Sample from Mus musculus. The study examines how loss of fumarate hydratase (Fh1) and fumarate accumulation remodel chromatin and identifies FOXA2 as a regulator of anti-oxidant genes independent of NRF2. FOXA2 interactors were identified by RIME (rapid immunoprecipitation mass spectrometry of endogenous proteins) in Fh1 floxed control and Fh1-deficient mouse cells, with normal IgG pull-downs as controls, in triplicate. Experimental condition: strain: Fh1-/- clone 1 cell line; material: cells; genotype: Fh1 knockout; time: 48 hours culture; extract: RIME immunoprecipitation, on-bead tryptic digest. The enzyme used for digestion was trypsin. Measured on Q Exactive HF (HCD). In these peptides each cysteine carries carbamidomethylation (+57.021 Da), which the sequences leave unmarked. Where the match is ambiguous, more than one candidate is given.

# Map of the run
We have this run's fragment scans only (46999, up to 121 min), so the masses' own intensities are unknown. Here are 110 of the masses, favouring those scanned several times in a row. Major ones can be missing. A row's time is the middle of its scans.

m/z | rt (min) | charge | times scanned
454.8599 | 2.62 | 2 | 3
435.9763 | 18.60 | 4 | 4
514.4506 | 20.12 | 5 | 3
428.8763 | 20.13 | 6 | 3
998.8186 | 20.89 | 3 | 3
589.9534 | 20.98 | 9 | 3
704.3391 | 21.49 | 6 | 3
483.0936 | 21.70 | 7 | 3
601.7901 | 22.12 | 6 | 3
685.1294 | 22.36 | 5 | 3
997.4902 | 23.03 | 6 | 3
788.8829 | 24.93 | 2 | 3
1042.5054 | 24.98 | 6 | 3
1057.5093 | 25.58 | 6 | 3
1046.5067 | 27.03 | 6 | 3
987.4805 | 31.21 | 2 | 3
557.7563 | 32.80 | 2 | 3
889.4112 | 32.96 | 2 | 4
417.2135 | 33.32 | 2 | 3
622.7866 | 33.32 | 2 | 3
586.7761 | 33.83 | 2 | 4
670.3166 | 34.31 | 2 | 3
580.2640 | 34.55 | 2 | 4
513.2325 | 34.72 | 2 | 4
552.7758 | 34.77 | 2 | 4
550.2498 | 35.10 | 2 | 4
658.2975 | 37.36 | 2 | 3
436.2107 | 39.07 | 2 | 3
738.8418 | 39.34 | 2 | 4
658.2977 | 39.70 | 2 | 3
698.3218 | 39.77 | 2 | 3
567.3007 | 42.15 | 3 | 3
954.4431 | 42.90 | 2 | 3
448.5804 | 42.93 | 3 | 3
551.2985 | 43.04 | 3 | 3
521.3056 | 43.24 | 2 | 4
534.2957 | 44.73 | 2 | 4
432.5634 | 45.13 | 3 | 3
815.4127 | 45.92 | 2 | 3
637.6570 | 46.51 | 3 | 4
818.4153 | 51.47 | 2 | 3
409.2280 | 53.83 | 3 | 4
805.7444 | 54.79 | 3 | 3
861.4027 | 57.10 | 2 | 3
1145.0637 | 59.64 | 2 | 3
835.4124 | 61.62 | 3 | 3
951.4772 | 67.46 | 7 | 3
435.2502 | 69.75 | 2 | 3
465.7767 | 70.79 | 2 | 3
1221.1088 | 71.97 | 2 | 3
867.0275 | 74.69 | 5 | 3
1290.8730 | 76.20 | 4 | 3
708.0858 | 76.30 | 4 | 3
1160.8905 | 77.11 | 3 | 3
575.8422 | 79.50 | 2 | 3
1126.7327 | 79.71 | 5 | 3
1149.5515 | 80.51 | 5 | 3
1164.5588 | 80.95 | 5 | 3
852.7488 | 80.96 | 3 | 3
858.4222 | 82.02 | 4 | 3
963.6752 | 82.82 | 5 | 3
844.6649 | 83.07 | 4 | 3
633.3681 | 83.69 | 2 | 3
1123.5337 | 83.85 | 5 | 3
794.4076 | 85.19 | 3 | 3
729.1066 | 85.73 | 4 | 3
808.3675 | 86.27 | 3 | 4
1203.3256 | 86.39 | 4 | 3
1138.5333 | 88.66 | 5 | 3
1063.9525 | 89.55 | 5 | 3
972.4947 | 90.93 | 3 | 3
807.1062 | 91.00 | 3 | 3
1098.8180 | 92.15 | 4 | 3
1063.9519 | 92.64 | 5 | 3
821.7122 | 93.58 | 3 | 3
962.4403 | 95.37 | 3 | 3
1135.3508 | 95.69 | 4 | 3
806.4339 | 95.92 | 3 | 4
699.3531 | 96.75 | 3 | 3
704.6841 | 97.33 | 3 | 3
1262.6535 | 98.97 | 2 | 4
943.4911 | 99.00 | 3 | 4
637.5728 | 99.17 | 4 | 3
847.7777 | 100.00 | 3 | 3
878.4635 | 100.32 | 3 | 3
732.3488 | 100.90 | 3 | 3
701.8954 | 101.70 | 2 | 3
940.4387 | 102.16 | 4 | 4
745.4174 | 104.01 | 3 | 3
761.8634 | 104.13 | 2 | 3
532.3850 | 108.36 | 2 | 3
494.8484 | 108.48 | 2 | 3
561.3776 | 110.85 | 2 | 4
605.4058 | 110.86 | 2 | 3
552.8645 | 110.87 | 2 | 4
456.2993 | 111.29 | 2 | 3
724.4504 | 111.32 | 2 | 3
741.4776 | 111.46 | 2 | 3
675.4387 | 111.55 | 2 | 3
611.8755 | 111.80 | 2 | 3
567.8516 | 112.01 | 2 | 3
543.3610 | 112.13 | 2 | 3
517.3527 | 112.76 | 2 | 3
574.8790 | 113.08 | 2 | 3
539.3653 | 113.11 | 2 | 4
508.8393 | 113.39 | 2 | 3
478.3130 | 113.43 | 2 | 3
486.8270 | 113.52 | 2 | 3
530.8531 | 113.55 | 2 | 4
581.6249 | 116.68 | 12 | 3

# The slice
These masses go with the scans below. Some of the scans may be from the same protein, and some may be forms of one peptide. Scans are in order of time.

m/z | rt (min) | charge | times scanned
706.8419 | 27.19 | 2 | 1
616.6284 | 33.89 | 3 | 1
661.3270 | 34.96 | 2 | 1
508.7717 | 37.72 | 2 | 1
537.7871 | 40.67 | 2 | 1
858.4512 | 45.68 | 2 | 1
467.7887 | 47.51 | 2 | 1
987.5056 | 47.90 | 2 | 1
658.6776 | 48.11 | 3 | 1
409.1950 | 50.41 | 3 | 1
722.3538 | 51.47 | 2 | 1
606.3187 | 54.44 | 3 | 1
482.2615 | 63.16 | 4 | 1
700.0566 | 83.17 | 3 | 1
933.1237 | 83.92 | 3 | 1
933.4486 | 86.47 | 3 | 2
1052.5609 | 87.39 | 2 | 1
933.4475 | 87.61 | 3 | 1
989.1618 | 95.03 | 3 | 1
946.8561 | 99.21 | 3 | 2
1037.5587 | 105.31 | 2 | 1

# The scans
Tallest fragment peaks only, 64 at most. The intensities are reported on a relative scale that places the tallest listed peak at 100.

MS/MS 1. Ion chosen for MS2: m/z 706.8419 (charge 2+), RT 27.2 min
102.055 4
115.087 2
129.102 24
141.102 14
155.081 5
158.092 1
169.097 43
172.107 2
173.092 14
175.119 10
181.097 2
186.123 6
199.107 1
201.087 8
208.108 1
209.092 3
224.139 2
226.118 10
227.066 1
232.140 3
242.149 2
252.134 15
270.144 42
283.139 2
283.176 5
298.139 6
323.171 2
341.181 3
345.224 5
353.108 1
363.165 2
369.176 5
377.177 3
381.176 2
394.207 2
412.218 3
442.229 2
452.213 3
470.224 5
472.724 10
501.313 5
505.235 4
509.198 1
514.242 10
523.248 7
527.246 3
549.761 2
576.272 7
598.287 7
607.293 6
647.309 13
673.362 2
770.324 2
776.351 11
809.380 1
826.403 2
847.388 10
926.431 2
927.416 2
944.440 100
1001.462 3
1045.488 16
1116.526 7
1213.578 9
Assignments: [(673.36, "y6"), (226.12, "b2 +QP"), (527.25, "b5 +VDS"), (129.10, "y1-H2O"), (208.11, "b2-H2O"), (209.09, "b2-NH3")]
Best candidate: QPVDSPDSDARPK as its M+1 isotope 0.25; other 0.75
Protein: Ras-related protein Rab-44 (Rab44, Q8CB87), if the peptide is right

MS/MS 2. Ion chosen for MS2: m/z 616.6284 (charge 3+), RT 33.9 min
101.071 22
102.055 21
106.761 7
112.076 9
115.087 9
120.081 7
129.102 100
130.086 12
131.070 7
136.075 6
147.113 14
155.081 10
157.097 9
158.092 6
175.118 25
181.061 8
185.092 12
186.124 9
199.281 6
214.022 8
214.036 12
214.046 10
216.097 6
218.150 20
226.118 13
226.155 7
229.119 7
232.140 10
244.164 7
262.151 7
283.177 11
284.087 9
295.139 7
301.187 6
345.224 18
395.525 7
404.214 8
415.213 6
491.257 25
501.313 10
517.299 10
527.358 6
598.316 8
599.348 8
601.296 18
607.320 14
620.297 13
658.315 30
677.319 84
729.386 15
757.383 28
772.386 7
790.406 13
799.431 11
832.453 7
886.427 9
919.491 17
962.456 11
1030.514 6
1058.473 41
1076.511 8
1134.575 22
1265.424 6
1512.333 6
Assignments: [(175.12, "y1 +R"), (262.15, "y2 +S"), (491.26, "y4 +TQ"), (620.30, "y5 +E"), (677.32, "y6 +G"), (790.41, "y7 +L"), (962.46, "y9 +GD"), (601.30, "b5"), (658.32, "b6 +G"), (757.38, "b7 +V"), (886.43, "b8 +E"), (1058.47, "b10 +GD"), (158.09, "y1-NH3"), (772.39, "y7-H2O"), (729.39, "a7"), (101.07, "imm. Q"), (102.06, "imm. E")]
Best candidate: LRSEDGVEGDLGETQSR 0.99
Protein: AHNAK nucleoprotein (Ahnak, E9Q616)

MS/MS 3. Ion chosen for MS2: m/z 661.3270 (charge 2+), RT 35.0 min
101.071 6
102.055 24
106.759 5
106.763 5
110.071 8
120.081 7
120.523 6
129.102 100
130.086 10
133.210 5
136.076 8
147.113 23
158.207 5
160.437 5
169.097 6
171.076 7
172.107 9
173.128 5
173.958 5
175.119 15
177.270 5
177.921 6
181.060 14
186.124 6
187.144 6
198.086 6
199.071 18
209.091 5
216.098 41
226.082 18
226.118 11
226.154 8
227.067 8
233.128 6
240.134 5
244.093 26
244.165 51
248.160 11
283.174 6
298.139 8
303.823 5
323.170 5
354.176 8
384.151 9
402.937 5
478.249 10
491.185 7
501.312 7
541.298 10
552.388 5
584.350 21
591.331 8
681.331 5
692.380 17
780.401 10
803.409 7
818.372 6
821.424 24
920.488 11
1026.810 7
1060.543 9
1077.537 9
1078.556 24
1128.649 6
Assignments: [(147.11, "y1 +K"), (248.16, "y2 +T"), (478.25, "y4 +TE"), (591.33, "y5 +L"), (692.38, "y6 +T"), (821.42, "y7 +E"), (920.49, "y8 +V"), (1078.56, "y10 +GT"), (244.09, "b2 +NE"), (129.10, "y1-H2O"), (130.09, "y1-NH3"), (803.41, "y7-H2O"), (1060.54, "y10-H2O"), (226.08, "b2-H2O"), (227.07, "b2-NH3"), (384.15, "b4-H2O"), (216.10, "a2"), (102.06, "imm. E")]
Best candidate: NEGTVETLTETK 0.99
Protein: ATP-dependent RNA helicase DDX24 (Ddx24, Q9ESV0)

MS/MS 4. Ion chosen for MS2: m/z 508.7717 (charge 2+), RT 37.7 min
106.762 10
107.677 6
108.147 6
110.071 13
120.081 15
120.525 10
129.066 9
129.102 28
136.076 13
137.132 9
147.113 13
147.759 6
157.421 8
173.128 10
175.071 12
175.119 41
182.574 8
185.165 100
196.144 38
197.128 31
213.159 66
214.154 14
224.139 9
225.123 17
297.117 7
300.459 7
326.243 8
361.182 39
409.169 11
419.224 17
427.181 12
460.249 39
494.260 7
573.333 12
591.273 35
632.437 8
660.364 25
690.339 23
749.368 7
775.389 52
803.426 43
Assignments: [(175.12, "y1 +R"), (361.18, "y3 +GE"), (460.25, "y4 +V"), (573.33, "y5 +I"), (660.36, "y6 +S"), (775.39, "y7 +D"), (224.14, "b2-H2O"), (225.12, "b2-NH3"), (427.18, "b4-NH3"), (214.15, "a2")]
Best candidate: QLDSIVGER 0.99
Protein: Keratin, type II cytoskeletal 5 (KRT5, P13647, Homo sapiens) (or a close relative), a common contaminant

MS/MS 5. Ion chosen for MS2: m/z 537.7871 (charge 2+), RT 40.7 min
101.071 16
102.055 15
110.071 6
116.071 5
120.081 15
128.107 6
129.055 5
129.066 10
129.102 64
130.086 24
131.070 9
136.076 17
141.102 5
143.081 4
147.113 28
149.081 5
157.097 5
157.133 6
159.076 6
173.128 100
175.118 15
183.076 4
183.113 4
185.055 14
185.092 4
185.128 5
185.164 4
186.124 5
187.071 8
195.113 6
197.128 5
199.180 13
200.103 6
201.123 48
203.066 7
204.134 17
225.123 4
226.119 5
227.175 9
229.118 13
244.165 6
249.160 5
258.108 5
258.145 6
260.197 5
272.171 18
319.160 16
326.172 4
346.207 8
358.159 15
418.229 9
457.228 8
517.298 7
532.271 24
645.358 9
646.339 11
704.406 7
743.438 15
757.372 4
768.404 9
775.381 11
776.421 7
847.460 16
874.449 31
Assignments: [(147.11, "y1 +K"), (204.13, "y2 +G"), (319.16, "y3 +D"), (418.23, "y4 +V"), (517.30, "y5 +V"), (646.34, "y6 +E"), (775.38, "y7 +E"), (874.45, "y8 +V"), (201.12, "b2 +TV"), (129.10, "y1-H2O"), (130.09, "y1-NH3"), (186.12, "y2-H2O"), (757.37, "y7-H2O"), (183.11, "b2-H2O"), (173.13, "a2"), (358.16, "int VEE"), (457.23, "int VVEE"), (102.06, "imm. E")]
Best candidate: TVVEEVVDGK 0.99
Protein: Keratin, type I cytoskeletal 20 (Krt20, Q9D312) (or a close relative)

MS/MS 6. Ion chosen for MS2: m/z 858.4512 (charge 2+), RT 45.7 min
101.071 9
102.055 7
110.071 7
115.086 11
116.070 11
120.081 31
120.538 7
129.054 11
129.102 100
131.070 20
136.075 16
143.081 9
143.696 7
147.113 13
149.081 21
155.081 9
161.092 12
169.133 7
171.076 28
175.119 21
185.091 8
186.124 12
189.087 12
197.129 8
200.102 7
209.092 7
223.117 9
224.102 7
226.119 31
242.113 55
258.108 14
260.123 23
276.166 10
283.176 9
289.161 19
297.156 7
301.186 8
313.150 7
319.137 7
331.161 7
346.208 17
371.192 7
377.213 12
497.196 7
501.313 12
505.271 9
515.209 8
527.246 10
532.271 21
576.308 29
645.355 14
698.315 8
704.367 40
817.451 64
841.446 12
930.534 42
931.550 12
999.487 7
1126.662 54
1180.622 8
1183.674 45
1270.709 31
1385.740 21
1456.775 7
Assignments: [(175.12, "y1 +R"), (276.17, "y2 +T"), (377.21, "y3 +T"), (505.27, "y4 +Q"), (576.31, "y5 +A"), (704.37, "y6 +Q"), (817.45, "y7 +L"), (930.53, "y8 +L"), (1126.66, "y10 +PV"), (1183.67, "y11 +G"), (1270.71, "y12 +S"), (1385.74, "y13 +D"), (1456.78, "y14 +A"), (189.09, "b2 +ST"), (260.12, "b3 +A"), (331.16, "b4 +A"), (171.08, "b2-H2O"), (242.11, "b3-H2O"), (313.15, "b4-H2O"), (515.21, "b6-H2O"), (161.09, "a2"), (115.09, "int AA-CO"), (143.08, "int AA"), (155.08, "int GP"), (169.13, "int PV-CO"), (197.13, "int PV"), (200.10, "int QA"), (258.11, "int AAD"), (101.07, "imm. Q")]
Best candidate: STAADSGPVLLQAQTTR 0.99
Protein: Transducin beta-like protein 3 (Tbl3, Q8C4J7)

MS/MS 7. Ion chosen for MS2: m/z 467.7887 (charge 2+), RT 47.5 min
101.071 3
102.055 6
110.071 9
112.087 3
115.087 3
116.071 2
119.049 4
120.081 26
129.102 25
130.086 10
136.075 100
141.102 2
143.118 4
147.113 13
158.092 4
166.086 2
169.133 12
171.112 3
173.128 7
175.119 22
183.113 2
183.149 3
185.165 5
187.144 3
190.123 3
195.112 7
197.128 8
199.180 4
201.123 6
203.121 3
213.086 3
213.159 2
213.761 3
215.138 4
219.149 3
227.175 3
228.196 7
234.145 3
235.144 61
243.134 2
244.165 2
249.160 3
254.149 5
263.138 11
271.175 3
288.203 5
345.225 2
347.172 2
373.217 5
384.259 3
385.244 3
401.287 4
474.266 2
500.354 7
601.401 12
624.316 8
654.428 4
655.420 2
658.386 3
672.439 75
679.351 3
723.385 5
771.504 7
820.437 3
Assignments: [(175.12, "y1 +R"), (288.20, "y2 +L"), (401.29, "y3 +L"), (500.35, "y4 +V"), (601.40, "y5 +T"), (672.44, "y6 +A"), (771.50, "y7 +V"), (263.14, "b2 +YV"), (158.09, "y1-NH3"), (271.18, "y2-NH3"), (384.26, "y3-NH3"), (654.43, "y6-H2O"), (235.14, "a2"), (143.12, "int VA-CO"), (171.11, "int VA"), (173.13, "int TV-CO"), (183.11, "int TV-H2O"), (185.17, "int VL-CO"), (199.18, "int LL-CO"), (201.12, "int TV"), (213.16, "int VL"), (227.18, "int LL"), (385.24, "int ATVL"), (112.09, "imm. R-NH3"), (136.08, "imm. Y")]
Best candidate: YVATVLLR 0.99
Protein: URB2 ribosome biogenesis 2 homolog (S. cerevisiae) (Urb2, E9Q7L1)

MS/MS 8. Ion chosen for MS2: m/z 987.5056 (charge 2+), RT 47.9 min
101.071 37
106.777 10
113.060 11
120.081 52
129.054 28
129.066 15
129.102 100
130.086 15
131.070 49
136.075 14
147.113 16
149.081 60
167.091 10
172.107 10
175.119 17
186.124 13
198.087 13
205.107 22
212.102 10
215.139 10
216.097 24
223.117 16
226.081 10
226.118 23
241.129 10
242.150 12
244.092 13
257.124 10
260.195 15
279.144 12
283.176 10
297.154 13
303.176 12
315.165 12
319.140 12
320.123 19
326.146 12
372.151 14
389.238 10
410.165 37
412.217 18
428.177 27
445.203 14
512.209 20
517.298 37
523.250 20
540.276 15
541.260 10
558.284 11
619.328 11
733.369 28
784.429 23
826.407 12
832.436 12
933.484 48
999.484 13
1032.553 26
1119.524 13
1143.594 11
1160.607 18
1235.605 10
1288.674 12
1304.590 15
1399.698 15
Assignments: [(147.11, "y1 +K"), (260.20, "y2 +L"), (389.24, "y3 +E"), (619.33, "y5 +TE"), (733.37, "y6 +N"), (832.44, "y7 +V"), (933.48, "y8 +T"), (1032.55, "y9 +V"), (1160.61, "y10 +Q"), (1288.67, "y11 +Q"), (216.10, "b2 +QS"), (445.20, "b4 +QT"), (558.28, "b5 +L"), (129.10, "y1-H2O"), (130.09, "y1-NH3"), (1143.59, "y10-NH3"), (1399.70, "y12-NH3"), (198.09, "b2-H2O"), (326.15, "b3-H2O"), (428.18, "b4-NH3"), (540.28, "b5-H2O"), (541.26, "b5-NH3"), (101.07, "a1"), (297.15, "int TVN-H2O"), (315.17, "int TVN")]
Best candidate: QSQTLQQQVTVNTEELK 0.99
Protein: Keratin, type I cytoskeletal 20 (Krt20, Q9D312) (or a close relative)

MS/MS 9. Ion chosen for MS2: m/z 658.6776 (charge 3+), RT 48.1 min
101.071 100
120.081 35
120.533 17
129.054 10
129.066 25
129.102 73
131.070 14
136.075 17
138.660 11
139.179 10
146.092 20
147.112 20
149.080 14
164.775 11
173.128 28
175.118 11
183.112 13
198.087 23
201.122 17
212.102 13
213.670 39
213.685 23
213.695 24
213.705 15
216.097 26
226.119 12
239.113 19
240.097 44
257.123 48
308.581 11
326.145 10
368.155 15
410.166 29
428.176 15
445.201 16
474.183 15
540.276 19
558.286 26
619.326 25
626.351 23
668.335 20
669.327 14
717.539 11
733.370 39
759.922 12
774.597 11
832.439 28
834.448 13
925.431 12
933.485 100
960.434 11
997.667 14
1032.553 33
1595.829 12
The same neutral mass as scan 8, in a different charge state and at about the same time. The peaks in common include that scan's b4, b5, y1, y5, y6, y7, y8 and y9.
Assignments: [(147.11, "y1 +K"), (619.33, "y5"), (733.37, "y6 +N"), (832.44, "y7 +V"), (933.49, "y8 +T"), (1032.55, "y9 +V"), (216.10, "b2 +QS"), (445.20, "b4 +QT"), (558.29, "b5 +L"), (129.10, "y1-H2O"), (198.09, "b2-H2O"), (326.15, "b3-H2O"), (428.18, "b4-NH3"), (540.28, "b5-H2O"), (668.34, "b6-H2O"), (925.43, "b8-NH3"), (101.07, "a1"), (173.13, "int VT-CO"), (183.11, "int VT-H2O"), (201.12, "int VT"), (257.12, "int QQ"), (474.18, "int NTEE")]
Best candidate: QSQTLQQQVTVNTEELK 0.99
Protein: Keratin, type I cytoskeletal 20 (Krt20, Q9D312) (or a close relative)

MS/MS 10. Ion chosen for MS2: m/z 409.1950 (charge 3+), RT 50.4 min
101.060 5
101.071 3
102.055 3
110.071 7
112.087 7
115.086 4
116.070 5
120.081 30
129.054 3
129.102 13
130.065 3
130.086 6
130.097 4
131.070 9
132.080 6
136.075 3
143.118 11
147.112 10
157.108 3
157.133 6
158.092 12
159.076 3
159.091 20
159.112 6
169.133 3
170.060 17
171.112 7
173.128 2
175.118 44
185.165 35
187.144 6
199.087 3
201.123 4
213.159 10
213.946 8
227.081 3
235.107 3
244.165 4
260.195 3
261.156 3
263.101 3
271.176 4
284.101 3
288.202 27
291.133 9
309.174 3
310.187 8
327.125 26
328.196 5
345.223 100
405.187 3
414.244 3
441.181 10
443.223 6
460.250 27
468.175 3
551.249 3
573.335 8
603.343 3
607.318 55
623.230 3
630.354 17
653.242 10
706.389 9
Assignments: [(175.12, "y1 +R"), (460.25, "y4 +PST"), (573.34, "y5 +L"), (653.24, "b5"), (157.11, "y1-H2O"), (158.09, "y1-NH3"), (443.22, "y4-NH3"), (112.09, "imm. R-NH3")]
Best candidate: MTM(ox)CLLPSTR 0.50; M(ox)TMCLLPSTR 0.40
Too few site-determining ions to place the modification firmly.
Protein: 1-acylglycerol-3-phosphate O-acyltransferase Pnpla3 (Pnpla3, Q91WW7)

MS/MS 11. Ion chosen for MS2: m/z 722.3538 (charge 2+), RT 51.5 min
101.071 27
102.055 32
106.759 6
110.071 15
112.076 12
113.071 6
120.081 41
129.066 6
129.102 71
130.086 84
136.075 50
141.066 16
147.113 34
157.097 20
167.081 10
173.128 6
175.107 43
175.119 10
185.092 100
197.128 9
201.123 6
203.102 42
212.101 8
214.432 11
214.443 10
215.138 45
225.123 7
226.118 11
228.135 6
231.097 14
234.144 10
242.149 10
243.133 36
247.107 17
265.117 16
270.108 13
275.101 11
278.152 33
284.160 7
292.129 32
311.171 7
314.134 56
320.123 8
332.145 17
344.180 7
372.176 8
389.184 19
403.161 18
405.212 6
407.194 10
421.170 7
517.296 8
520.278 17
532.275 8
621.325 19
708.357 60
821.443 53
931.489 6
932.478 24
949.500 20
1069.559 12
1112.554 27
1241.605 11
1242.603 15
Assignments: [(147.11, "y1 +K"), (278.15, "y2 +M"), (407.19, "y3 +E"), (520.28, "y4 +L"), (621.33, "y5 +T"), (708.36, "y6 +S"), (821.44, "y7 +L"), (949.50, "y8 +Q"), (1112.55, "y9 +Y"), (1241.61, "y10 +E"), (203.10, "b2 +TT"), (332.15, "b3 +E"), (129.10, "y1-H2O"), (130.09, "y1-NH3"), (389.18, "y3-H2O"), (931.49, "y8-H2O"), (932.48, "y8-NH3"), (185.09, "b2-H2O"), (314.13, "b3-H2O"), (175.11, "a2"), (173.13, "int LS-CO"), (197.13, "int TL-H2O"), (201.12, "int LS"), (215.14, "int TL"), (225.12, "int LE-H2O"), (231.10, "int TE"), (242.15, "int QL"), (243.13, "int LE"), (292.13, "int YQ"), (344.18, "int TLE"), (403.16, "int EYQ-H2O"), (405.21, "int YQL"), (421.17, "int EYQ"), (101.07, "imm. Q"), (102.06, "imm. E"), (136.08, "imm. Y"), (1242.60, "y10 13C")]
Best candidate: TTEYQLSTLEMK 0.99
Protein: Keratin, type I cytoskeletal 20 (Krt20, Q9D312) (or a close relative)

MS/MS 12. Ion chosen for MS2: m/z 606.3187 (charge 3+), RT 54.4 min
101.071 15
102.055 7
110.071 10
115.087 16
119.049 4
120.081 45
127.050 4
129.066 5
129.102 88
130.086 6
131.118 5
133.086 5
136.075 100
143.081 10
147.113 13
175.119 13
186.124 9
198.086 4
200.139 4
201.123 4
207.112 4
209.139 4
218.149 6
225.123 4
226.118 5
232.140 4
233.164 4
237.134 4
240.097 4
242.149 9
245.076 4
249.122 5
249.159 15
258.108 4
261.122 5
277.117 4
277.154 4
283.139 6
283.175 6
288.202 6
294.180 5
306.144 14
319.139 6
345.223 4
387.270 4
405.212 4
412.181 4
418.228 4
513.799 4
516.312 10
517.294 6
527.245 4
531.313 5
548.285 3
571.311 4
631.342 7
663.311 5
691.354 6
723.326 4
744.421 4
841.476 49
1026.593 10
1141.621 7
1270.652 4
Assignments: [(175.12, "y1 +R"), (288.20, "y2 +L"), (387.27, "y3 +V"), (516.31, "y4 +E"), (631.34, "y5 +D"), (744.42, "y6 +L"), (841.48, "y7 +P"), (1026.59, "y9 +GK"), (513.80, "y9 2+"), (1141.62, "y10 +N(deam)"), (571.31, "y10 2+"), (1270.65, "y11 +E"), (143.08, "b2 +AA"), (306.14, "b3 +Y"), (691.35, "y12-NH3 2+"), (115.09, "a2"), (186.12, "int GK"), (240.10, "int QE-H2O"), (242.15, "int LQ"), (245.08, "int EN(deam)"), (249.16, "int YL-CO"), (258.11, "int QE"), (277.15, "int YL"), (283.18, "int GKP"), (405.21, "int YLQ"), (101.07, "imm. Q"), (102.06, "imm. E"), (136.08, "imm. Y")]
Best candidate: AAYLQEN(deam)GKPLDEVLR 0.99
Protein: Annexin A1 (Anxa1, P10107)

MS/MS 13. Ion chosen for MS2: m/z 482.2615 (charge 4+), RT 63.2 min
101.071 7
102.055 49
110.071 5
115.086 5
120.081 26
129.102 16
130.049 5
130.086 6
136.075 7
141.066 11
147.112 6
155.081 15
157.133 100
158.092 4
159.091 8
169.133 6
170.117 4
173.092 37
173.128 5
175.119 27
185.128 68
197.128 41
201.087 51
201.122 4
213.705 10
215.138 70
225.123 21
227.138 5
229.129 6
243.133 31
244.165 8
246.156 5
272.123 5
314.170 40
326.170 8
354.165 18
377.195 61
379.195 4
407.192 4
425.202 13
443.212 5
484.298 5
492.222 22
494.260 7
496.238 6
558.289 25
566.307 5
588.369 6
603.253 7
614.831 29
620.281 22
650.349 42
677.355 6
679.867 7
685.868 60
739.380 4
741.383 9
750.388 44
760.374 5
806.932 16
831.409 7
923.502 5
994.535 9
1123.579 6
Assignments: [(175.12, "y1 +R"), (246.16, "y2 +A"), (377.20, "y3 +M"), (492.22, "y4 +D"), (620.28, "y5 +Q"), (685.87, "y12 2+"), (750.39, "y13 2+ +E"), (806.93, "y14 2+ +L"), (185.13, "b2 +LA"), (314.17, "b3 +E"), (158.09, "y1-NH3"), (229.13, "y2-NH3"), (603.25, "y5-NH3"), (677.36, "y12-NH3 2+"), (741.38, "y13-H2O 2+"), (157.13, "a2"), (173.09, "int AE-CO"), (201.09, "int AE"), (215.14, "int EL-CO"), (225.12, "int EL-H2O"), (243.13, "int EL"), (354.17, "int LEE(-h2o)"), (425.20, "int LEE(-h2o)A"), (443.21, "int AELE"), (101.07, "imm. Q"), (102.06, "imm. E")]
Best candidate: LAELEE(-h2o)ALQKAKQDMAR 0.70; LAELE(-h2o)EALQKAKQDMAR 0.10; other 0.20
Too few site-determining ions to place the modification firmly.
Protein: Keratin, type II cytoskeletal 5 (KRT5, P13647, Homo sapiens) (or a close relative), a common contaminant, if the peptide is right

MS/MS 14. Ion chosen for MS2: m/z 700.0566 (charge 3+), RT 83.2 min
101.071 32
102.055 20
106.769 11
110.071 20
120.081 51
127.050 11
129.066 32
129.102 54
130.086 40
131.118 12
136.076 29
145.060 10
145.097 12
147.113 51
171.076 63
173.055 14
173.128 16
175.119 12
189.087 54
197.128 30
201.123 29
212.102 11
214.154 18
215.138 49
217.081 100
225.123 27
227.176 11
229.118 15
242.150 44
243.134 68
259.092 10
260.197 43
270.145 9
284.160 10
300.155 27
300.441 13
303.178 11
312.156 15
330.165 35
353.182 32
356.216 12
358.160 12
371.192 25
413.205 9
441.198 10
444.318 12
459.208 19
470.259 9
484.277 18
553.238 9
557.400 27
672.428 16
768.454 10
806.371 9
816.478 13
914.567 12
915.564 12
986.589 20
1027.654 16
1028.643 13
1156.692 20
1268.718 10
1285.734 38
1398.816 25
Assignments: [(147.11, "y1 +K"), (260.20, "y2 +L"), (444.32, "y4 +AL"), (557.40, "y5 +L"), (672.43, "y6 +D"), (914.57, "y8 +NK"), (1027.65, "y9 +L"), (1156.69, "y10 +E"), (1285.73, "y11 +E"), (1398.82, "y12 +I"), (217.08, "b2 +TD"), (330.17, "b3 +L"), (459.21, "b4 +E"), (129.10, "y1-H2O"), (130.09, "y1-NH3"), (1268.72, "y11-NH3"), (312.16, "b3-H2O"), (441.20, "b4-H2O"), (189.09, "a2"), (300.16, "int DLA"), (353.18, "int EIQ-H2O"), (356.22, "int LEI"), (358.16, "int DLE"), (371.19, "int EIQ"), (484.28, "int LEIQ"), (101.07, "imm. Q"), (102.06, "imm. E"), (915.56, "y8 13C")]
Best candidate: TDLEIQIEELNKDLALLK 0.99
Protein: Keratin, type I cytoskeletal 20 (Krt20, Q9D312) (or a close relative)

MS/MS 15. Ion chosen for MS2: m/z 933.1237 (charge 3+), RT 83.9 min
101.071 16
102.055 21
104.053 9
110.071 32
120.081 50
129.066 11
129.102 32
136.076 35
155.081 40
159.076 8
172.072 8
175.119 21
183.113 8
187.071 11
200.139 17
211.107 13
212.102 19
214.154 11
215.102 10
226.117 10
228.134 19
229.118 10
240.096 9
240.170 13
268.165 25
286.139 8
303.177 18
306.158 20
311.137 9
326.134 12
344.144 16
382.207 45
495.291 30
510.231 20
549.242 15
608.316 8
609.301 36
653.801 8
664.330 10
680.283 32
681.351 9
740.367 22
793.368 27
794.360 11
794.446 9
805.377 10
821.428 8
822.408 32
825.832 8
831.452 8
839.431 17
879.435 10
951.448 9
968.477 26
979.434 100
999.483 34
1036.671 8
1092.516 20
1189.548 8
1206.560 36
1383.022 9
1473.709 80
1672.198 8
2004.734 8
Assignments: [(175.12, "y1 +R"), (306.16, "y2 +M"), (549.24, "y4 +NE"), (680.28, "y5 +M"), (793.37, "y6 +I"), (979.43, "y8 +GE"), (1092.52, "y9 +L"), (1206.56, "y10 +N"), (1473.71, "y13 +PGL"), (740.37, "b7"), (839.43, "b8 +V"), (968.48, "b9 +E"), (510.23, "b5-NH3"), (608.32, "b6-H2O"), (609.30, "b6-NH3"), (821.43, "b8-H2O"), (822.41, "b8-NH3"), (951.45, "b9-NH3"), (101.07, "a1"), (214.15, "a2"), (155.08, "int PG"), (159.08, "int DA-CO"), (172.07, "int GN"), (187.07, "int DA"), (200.14, "int LN-CO"), (211.11, "int VE-H2O"), (215.10, "int VD"), (226.12, "int APG"), (228.13, "int LN"), (229.12, "int VE"), (268.17, "int PGL"), (286.14, "int VDA"), (326.13, "int EVD-H2O"), (344.14, "int EVD"), (382.21, "int PGLN"), (495.29, "int PGLNL"), (102.06, "imm. E"), (104.05, "imm. M")]
Best candidate: QLGNNVNVEVDAAPGLNLGEIMNEMR 0.90
Protein: Keratin, type I cytoskeletal 20 (Krt20, Q9D312) (or a close relative)

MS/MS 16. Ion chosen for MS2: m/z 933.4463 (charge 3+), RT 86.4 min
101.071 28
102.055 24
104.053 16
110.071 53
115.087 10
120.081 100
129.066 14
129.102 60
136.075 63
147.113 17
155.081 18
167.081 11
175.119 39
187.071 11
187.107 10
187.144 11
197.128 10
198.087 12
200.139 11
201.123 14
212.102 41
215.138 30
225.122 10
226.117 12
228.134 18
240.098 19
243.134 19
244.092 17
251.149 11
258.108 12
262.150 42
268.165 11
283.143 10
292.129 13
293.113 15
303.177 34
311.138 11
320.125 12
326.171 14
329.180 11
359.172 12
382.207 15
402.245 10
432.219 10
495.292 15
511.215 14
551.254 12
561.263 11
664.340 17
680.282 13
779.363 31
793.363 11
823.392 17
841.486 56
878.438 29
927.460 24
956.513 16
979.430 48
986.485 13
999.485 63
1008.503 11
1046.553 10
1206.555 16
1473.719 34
Assignments: [(175.12, "y1 +R"), (680.28, "y5"), (793.36, "y6 +I"), (979.43, "y8 +GE"), (1206.56, "y10 +NL"), (1473.72, "y13 +PGL"), (225.12, "b2-NH3"), (511.22, "b5-NH3"), (823.39, "b8-NH3"), (101.07, "a1"), (102.06, "imm. E"), (104.05, "imm. M")]
Best candidate: QLGN(deam)NVNVEVDAAPGLNLGEIMNEMR 0.25; QLGNN(deam)VNVEVDAAPGLNLGEIMNEMR 0.25; other 0.50
Too few site-determining ions to place the modification firmly.
Protein: Keratin, type I cytoskeletal 20 (Krt20, Q9D312) (or a close relative), if the peptide is right

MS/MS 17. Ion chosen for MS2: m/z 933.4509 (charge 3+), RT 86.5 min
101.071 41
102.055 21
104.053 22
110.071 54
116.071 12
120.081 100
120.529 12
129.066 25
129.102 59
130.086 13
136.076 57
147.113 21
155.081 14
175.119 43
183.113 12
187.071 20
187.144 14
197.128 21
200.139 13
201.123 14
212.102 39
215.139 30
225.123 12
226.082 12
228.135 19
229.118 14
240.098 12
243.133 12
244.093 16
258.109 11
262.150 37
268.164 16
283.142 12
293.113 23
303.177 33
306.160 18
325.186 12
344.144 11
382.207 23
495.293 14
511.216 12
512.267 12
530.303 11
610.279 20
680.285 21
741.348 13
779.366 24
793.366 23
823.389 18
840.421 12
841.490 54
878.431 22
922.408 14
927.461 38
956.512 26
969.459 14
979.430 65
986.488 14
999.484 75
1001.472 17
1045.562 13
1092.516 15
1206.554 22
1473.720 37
Assignments: [(175.12, "y1 +R"), (306.16, "y2 +M"), (680.29, "y5 +MNE"), (793.37, "y6 +I"), (922.41, "y7 +E"), (979.43, "y8 +G"), (1092.52, "y9 +L"), (1206.55, "y10 +N"), (1473.72, "y13 +PGL"), (741.35, "b7"), (840.42, "b8 +V"), (969.46, "b9 +E"), (225.12, "b2-NH3"), (511.22, "b5-NH3"), (610.28, "b6-NH3"), (823.39, "b8-NH3"), (101.07, "a1"), (927.46, "precursor-H2O 3+"), (258.11, "int DAA"), (268.16, "int PGL"), (344.14, "int EVD"), (382.21, "int PGLN"), (495.29, "int PGLNL"), (102.06, "imm. E"), (104.05, "imm. M")]
Best candidate: QLGN(deam)NVNVEVDAAPGLNLGEIMNEMR 0.40; QLGNN(deam)VNVEVDAAPGLNLGEIMNEMR 0.30; Q(deam)LGNNVNVEVDAAPGLNLGEIMNEMR 0.10; other 0.20
Too few site-determining ions to place the modification firmly.
Protein: Keratin, type I cytoskeletal 20 (Krt20, Q9D312) (or a close relative), if the peptide is right

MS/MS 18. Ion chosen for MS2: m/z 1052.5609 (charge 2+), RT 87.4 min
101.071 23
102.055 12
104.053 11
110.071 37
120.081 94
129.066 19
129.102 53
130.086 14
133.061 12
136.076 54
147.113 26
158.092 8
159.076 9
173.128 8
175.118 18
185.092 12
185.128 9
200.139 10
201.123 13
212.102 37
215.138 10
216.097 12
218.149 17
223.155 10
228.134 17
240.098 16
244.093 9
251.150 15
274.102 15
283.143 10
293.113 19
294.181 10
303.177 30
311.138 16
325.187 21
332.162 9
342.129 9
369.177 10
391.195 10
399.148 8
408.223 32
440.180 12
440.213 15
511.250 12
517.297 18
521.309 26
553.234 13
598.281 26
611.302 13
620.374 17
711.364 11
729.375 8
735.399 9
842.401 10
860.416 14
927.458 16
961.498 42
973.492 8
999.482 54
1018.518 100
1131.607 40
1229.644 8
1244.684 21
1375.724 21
Assignments: [(147.11, "y1 +K"), (294.18, "y2 +F"), (408.22, "y3 +N"), (521.31, "y4 +I"), (620.37, "y5 +V"), (735.40, "y6 +D"), (961.50, "y8 +PE"), (1018.52, "y9 +G"), (1131.61, "y10 +I"), (1244.68, "y11 +L"), (1375.72, "y12 +M"), (729.38, "b8"), (860.42, "b9 +M"), (973.49, "b10 +L"), (129.10, "y1-H2O"), (130.09, "y1-NH3"), (391.20, "y3-NH3"), (212.10, "b3-H2O"), (511.25, "b6-H2O"), (598.28, "b7-H2O"), (711.36, "b8-H2O"), (842.40, "b9-H2O"), (159.08, "int AS"), (173.13, "int LS-CO"), (200.14, "int IN-CO"), (201.12, "int LS"), (228.13, "int IN"), (274.10, "int SEG"), (332.16, "int SLM"), (342.13, "int PED"), (399.15, "int GPED"), (102.06, "imm. E"), (104.05, "imm. M"), (120.08, "imm. F")]
Best candidate: AASEGLSLMLIGPEDVINFK 0.90
Protein: ATP-dependent RNA helicase DDX24 (Ddx24, Q9ESV0)

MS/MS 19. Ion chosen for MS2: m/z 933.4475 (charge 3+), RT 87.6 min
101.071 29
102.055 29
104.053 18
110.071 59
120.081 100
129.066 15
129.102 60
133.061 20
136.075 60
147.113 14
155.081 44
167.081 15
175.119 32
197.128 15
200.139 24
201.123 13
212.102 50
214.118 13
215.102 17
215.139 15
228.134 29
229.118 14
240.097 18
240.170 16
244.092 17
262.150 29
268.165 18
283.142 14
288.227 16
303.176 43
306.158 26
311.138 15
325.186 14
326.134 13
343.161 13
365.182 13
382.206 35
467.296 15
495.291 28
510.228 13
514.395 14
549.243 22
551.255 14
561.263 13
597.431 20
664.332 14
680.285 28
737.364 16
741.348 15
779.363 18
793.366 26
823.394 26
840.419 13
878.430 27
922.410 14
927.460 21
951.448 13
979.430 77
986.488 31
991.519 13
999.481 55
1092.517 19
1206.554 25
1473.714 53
Assignments: [(175.12, "y1 +R"), (306.16, "y2 +M"), (549.24, "y4 +NE"), (680.29, "y5 +M"), (793.37, "y6 +I"), (922.41, "y7 +E"), (979.43, "y8 +G"), (1092.52, "y9 +L"), (1206.55, "y10 +N"), (1473.71, "y13 +PGL"), (737.36, "y13 2+"), (741.35, "b7"), (840.42, "b8 +V"), (510.23, "b5-NH3"), (823.39, "b8-NH3"), (951.45, "b9-H2O"), (101.07, "a1"), (268.17, "int PGL"), (382.21, "int PGLN"), (495.29, "int PGLNL"), (102.06, "imm. E"), (104.05, "imm. M")]
Best candidate: QLGNNVN(deam)VEVDAAPGLNLGEIMNEMR 0.40; QLGNN(deam)VNVEVDAAPGLNLGEIMNEMR 0.25; QLGN(deam)NVNVEVDAAPGLNLGEIMNEMR 0.20; other 0.15
Too few site-determining ions to place the modification firmly.
Protein: Keratin, type I cytoskeletal 20 (Krt20, Q9D312) (or a close relative)

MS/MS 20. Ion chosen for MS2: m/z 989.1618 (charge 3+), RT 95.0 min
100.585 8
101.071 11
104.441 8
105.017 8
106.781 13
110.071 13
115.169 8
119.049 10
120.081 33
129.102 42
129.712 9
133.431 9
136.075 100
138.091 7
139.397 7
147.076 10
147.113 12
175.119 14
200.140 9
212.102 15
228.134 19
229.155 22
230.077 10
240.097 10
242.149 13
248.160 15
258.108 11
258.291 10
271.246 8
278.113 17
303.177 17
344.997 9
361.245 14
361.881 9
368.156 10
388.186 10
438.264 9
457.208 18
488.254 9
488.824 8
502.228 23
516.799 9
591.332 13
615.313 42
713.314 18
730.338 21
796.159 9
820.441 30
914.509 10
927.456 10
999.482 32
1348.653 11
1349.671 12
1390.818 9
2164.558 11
Assignments: [(147.11, "y1 +K"), (248.16, "y2 +T"), (361.25, "y3 +L"), (591.33, "y5 +TE"), (820.44, "y7 +TQ"), (1348.65, "y12"), (388.19, "b3 +(pyro)-QLY"), (502.23, "b4 +N"), (615.31, "b5 +L"), (730.34, "b6 +D"), (129.10, "y1-H2O"), (713.31, "b6-NH3"), (101.07, "imm. Q"), (136.08, "imm. Y")]
Best candidate: (pyro)-QLYNLDIIQQEYINDEGLTQTELTK 0.90
Protein: WD repeat-containing protein 75 (Wdr75, Q3U821)

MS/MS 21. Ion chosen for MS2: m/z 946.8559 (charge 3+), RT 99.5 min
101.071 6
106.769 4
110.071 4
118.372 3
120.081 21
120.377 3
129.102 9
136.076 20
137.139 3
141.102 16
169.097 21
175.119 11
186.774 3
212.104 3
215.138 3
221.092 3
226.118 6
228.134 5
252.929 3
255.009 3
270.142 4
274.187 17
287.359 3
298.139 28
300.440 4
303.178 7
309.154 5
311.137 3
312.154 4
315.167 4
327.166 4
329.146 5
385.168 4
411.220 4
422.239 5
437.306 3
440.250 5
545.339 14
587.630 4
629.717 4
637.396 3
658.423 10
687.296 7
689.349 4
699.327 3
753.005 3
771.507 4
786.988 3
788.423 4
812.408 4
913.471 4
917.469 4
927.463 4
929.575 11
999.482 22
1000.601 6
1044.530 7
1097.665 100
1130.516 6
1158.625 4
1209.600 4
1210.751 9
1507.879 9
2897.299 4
Assignments: [(175.12, "y1 +R"), (274.19, "y2 +V"), (545.34, "y5 +GLT"), (658.42, "y6 +L"), (771.51, "y7 +I"), (929.58, "y9 +GT"), (1097.67, "y11 +PA"), (1210.75, "y12 +I"), (1507.88, "y15 +PAE"), (329.15, "b3 +QEA"), (1044.53, "b10"), (311.14, "b3-H2O"), (687.30, "b6-NH3"), (913.47, "b8-NH3"), (101.07, "a1"), (141.10, "int PA-CO"), (169.10, "int PA"), (215.14, "int TI"), (226.12, "int PAG"), (228.13, "int LGG"), (298.14, "int PAE"), (315.17, "int GGIS"), (327.17, "int PAGT"), (385.17, "int SPAE"), (411.22, "int PAEI"), (440.25, "int PAGTI"), (120.08, "imm. F")]
Best candidate: QEAVFELLGGISSPAEIPAGTILGLTVR 0.90
Protein: Processing of 1, ribonuclease P/MRP family, (S. cerevisiae) (Pop1, Q8K205)

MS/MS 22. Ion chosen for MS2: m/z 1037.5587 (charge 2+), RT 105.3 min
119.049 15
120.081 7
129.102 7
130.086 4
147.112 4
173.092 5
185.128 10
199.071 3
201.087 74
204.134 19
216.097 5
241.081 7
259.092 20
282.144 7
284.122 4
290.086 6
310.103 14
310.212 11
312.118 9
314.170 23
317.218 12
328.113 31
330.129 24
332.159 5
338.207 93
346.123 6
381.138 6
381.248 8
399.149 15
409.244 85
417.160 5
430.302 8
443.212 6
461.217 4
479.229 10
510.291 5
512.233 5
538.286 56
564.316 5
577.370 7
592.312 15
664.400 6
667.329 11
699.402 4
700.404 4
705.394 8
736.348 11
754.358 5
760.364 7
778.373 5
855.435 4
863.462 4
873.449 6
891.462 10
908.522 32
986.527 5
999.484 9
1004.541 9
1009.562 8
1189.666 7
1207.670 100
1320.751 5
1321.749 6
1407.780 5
Assignments: [(147.11, "y1 +K"), (204.13, "y2 +G"), (317.22, "y3 +L"), (430.30, "y4 +I"), (577.37, "y5 +F"), (664.40, "y6 +S"), (908.52, "y8 +PF"), (1009.56, "y9 +T"), (1207.67, "y11 +PT"), (1320.75, "y12 +L"), (1407.78, "y13 +S"), (338.21, "b3 +(pyro)-QLL"), (409.24, "b4 +A"), (538.29, "b5 +E"), (667.33, "b6 +E"), (754.36, "b7 +S"), (129.10, "y1-H2O"), (130.09, "y1-NH3"), (1189.67, "y11-H2O"), (736.35, "b7-H2O"), (310.21, "a3"), (381.25, "a4"), (510.29, "a5"), (173.09, "int AE-CO"), (185.13, "int LA"), (201.09, "int AE"), (241.08, "int EE-H2O"), (259.09, "int EE"), (312.12, "int AEE-H2O"), (314.17, "int LAE"), (328.11, "int EES-H2O"), (330.13, "int AEE"), (332.16, "int PFS"), (346.12, "int EES"), (417.16, "int AEES"), (443.21, "int LAEE"), (479.23, "int PFSF"), (592.31, "int PFSFI"), (705.39, "int PFSFIL"), (120.08, "imm. F"), (1321.75, "y12 13C")]
Best candidate: (pyro)-QLLAEESLPTTPFSFILGK 0.99
Protein: WD repeat-containing protein 75 (Wdr75, Q3U821)

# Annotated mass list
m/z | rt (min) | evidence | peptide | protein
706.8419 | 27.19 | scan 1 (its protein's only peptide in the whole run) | QPVDSPDSDARPK as its M+1 isotope (only a guess) | Rab44, if the peptide is right (rests on one peptide)
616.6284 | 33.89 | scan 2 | LRSEDGVEGDLGETQSR | Ahnak
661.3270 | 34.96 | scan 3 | NEGTVETLTETK | Ddx24
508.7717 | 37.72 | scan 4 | QLDSIVGER | KRT5 of Homo sapiens (or a close relative), a contaminant
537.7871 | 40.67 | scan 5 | TVVEEVVDGK | Krt20 (or a close relative)
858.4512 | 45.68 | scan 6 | STAADSGPVLLQAQTTR | Tbl3
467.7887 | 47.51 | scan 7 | YVATVLLR | Urb2
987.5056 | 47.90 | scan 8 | QSQTLQQQVTVNTEELK | Krt20 (or a close relative)
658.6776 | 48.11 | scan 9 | QSQTLQQQVTVNTEELK | Krt20 (or a close relative)
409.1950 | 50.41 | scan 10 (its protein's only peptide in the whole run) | MTM(ox)CLLPSTR (site uncertain) | Pnpla3 (rests on one peptide)
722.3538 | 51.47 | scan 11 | TTEYQLSTLEMK | Krt20 (or a close relative)
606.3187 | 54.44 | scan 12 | AAYLQEN(deam)GKPLDEVLR | Anxa1
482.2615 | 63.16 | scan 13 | LAELEE(-h2o)ALQKAKQDMAR (uncertain) | KRT5 of Homo sapiens (or a close relative), a contaminant, if the peptide is right
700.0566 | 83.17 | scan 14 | TDLEIQIEELNKDLALLK | Krt20 (or a close relative)
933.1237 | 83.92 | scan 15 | QLGNNVNVEVDAAPGLNLGEIMNEMR | Krt20 (or a close relative)
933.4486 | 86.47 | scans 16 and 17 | QLGN(deam)NVNVEVDAAPGLNLGEIMNEMR (only a guess) | Krt20 (or a close relative), if the peptide is right
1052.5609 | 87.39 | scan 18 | AASEGLSLMLIGPEDVINFK | Ddx24
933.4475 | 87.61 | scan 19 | QLGNNVN(deam)VEVDAAPGLNLGEIMNEMR (site uncertain) | Krt20 (or a close relative)
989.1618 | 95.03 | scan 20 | (pyro)-QLYNLDIIQQEYINDEGLTQTELTK | Wdr75
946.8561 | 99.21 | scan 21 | QEAVFELLGGISSPAEIPAGTILGLTVR | Pop1
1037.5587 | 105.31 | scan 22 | (pyro)-QLLAEESLPTTPFSFILGK | Wdr75

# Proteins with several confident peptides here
- Scans 3 and 18: 2 peptides of ATP-dependent RNA helicase DDX24 (Ddx24, Q9ESV0). These scans cover residues 556-567 and 681-700 of its 857 residues.
- Scans 5, 8, 9, 11, 14, 15 and 19: 5 peptides of Keratin, type I cytoskeletal 20 (Krt20, Q9D312). These scans cover residues 195-212, 225-250, 271-287, 388-399 and 409-418 of its 431 residues. Scans 16 and 17 may belong here too.
- Scans 20 and 22: 2 peptides of WD repeat-containing protein 75 (Wdr75, Q3U821). These scans cover residues 367-391 and 682-700 of its 830 residues.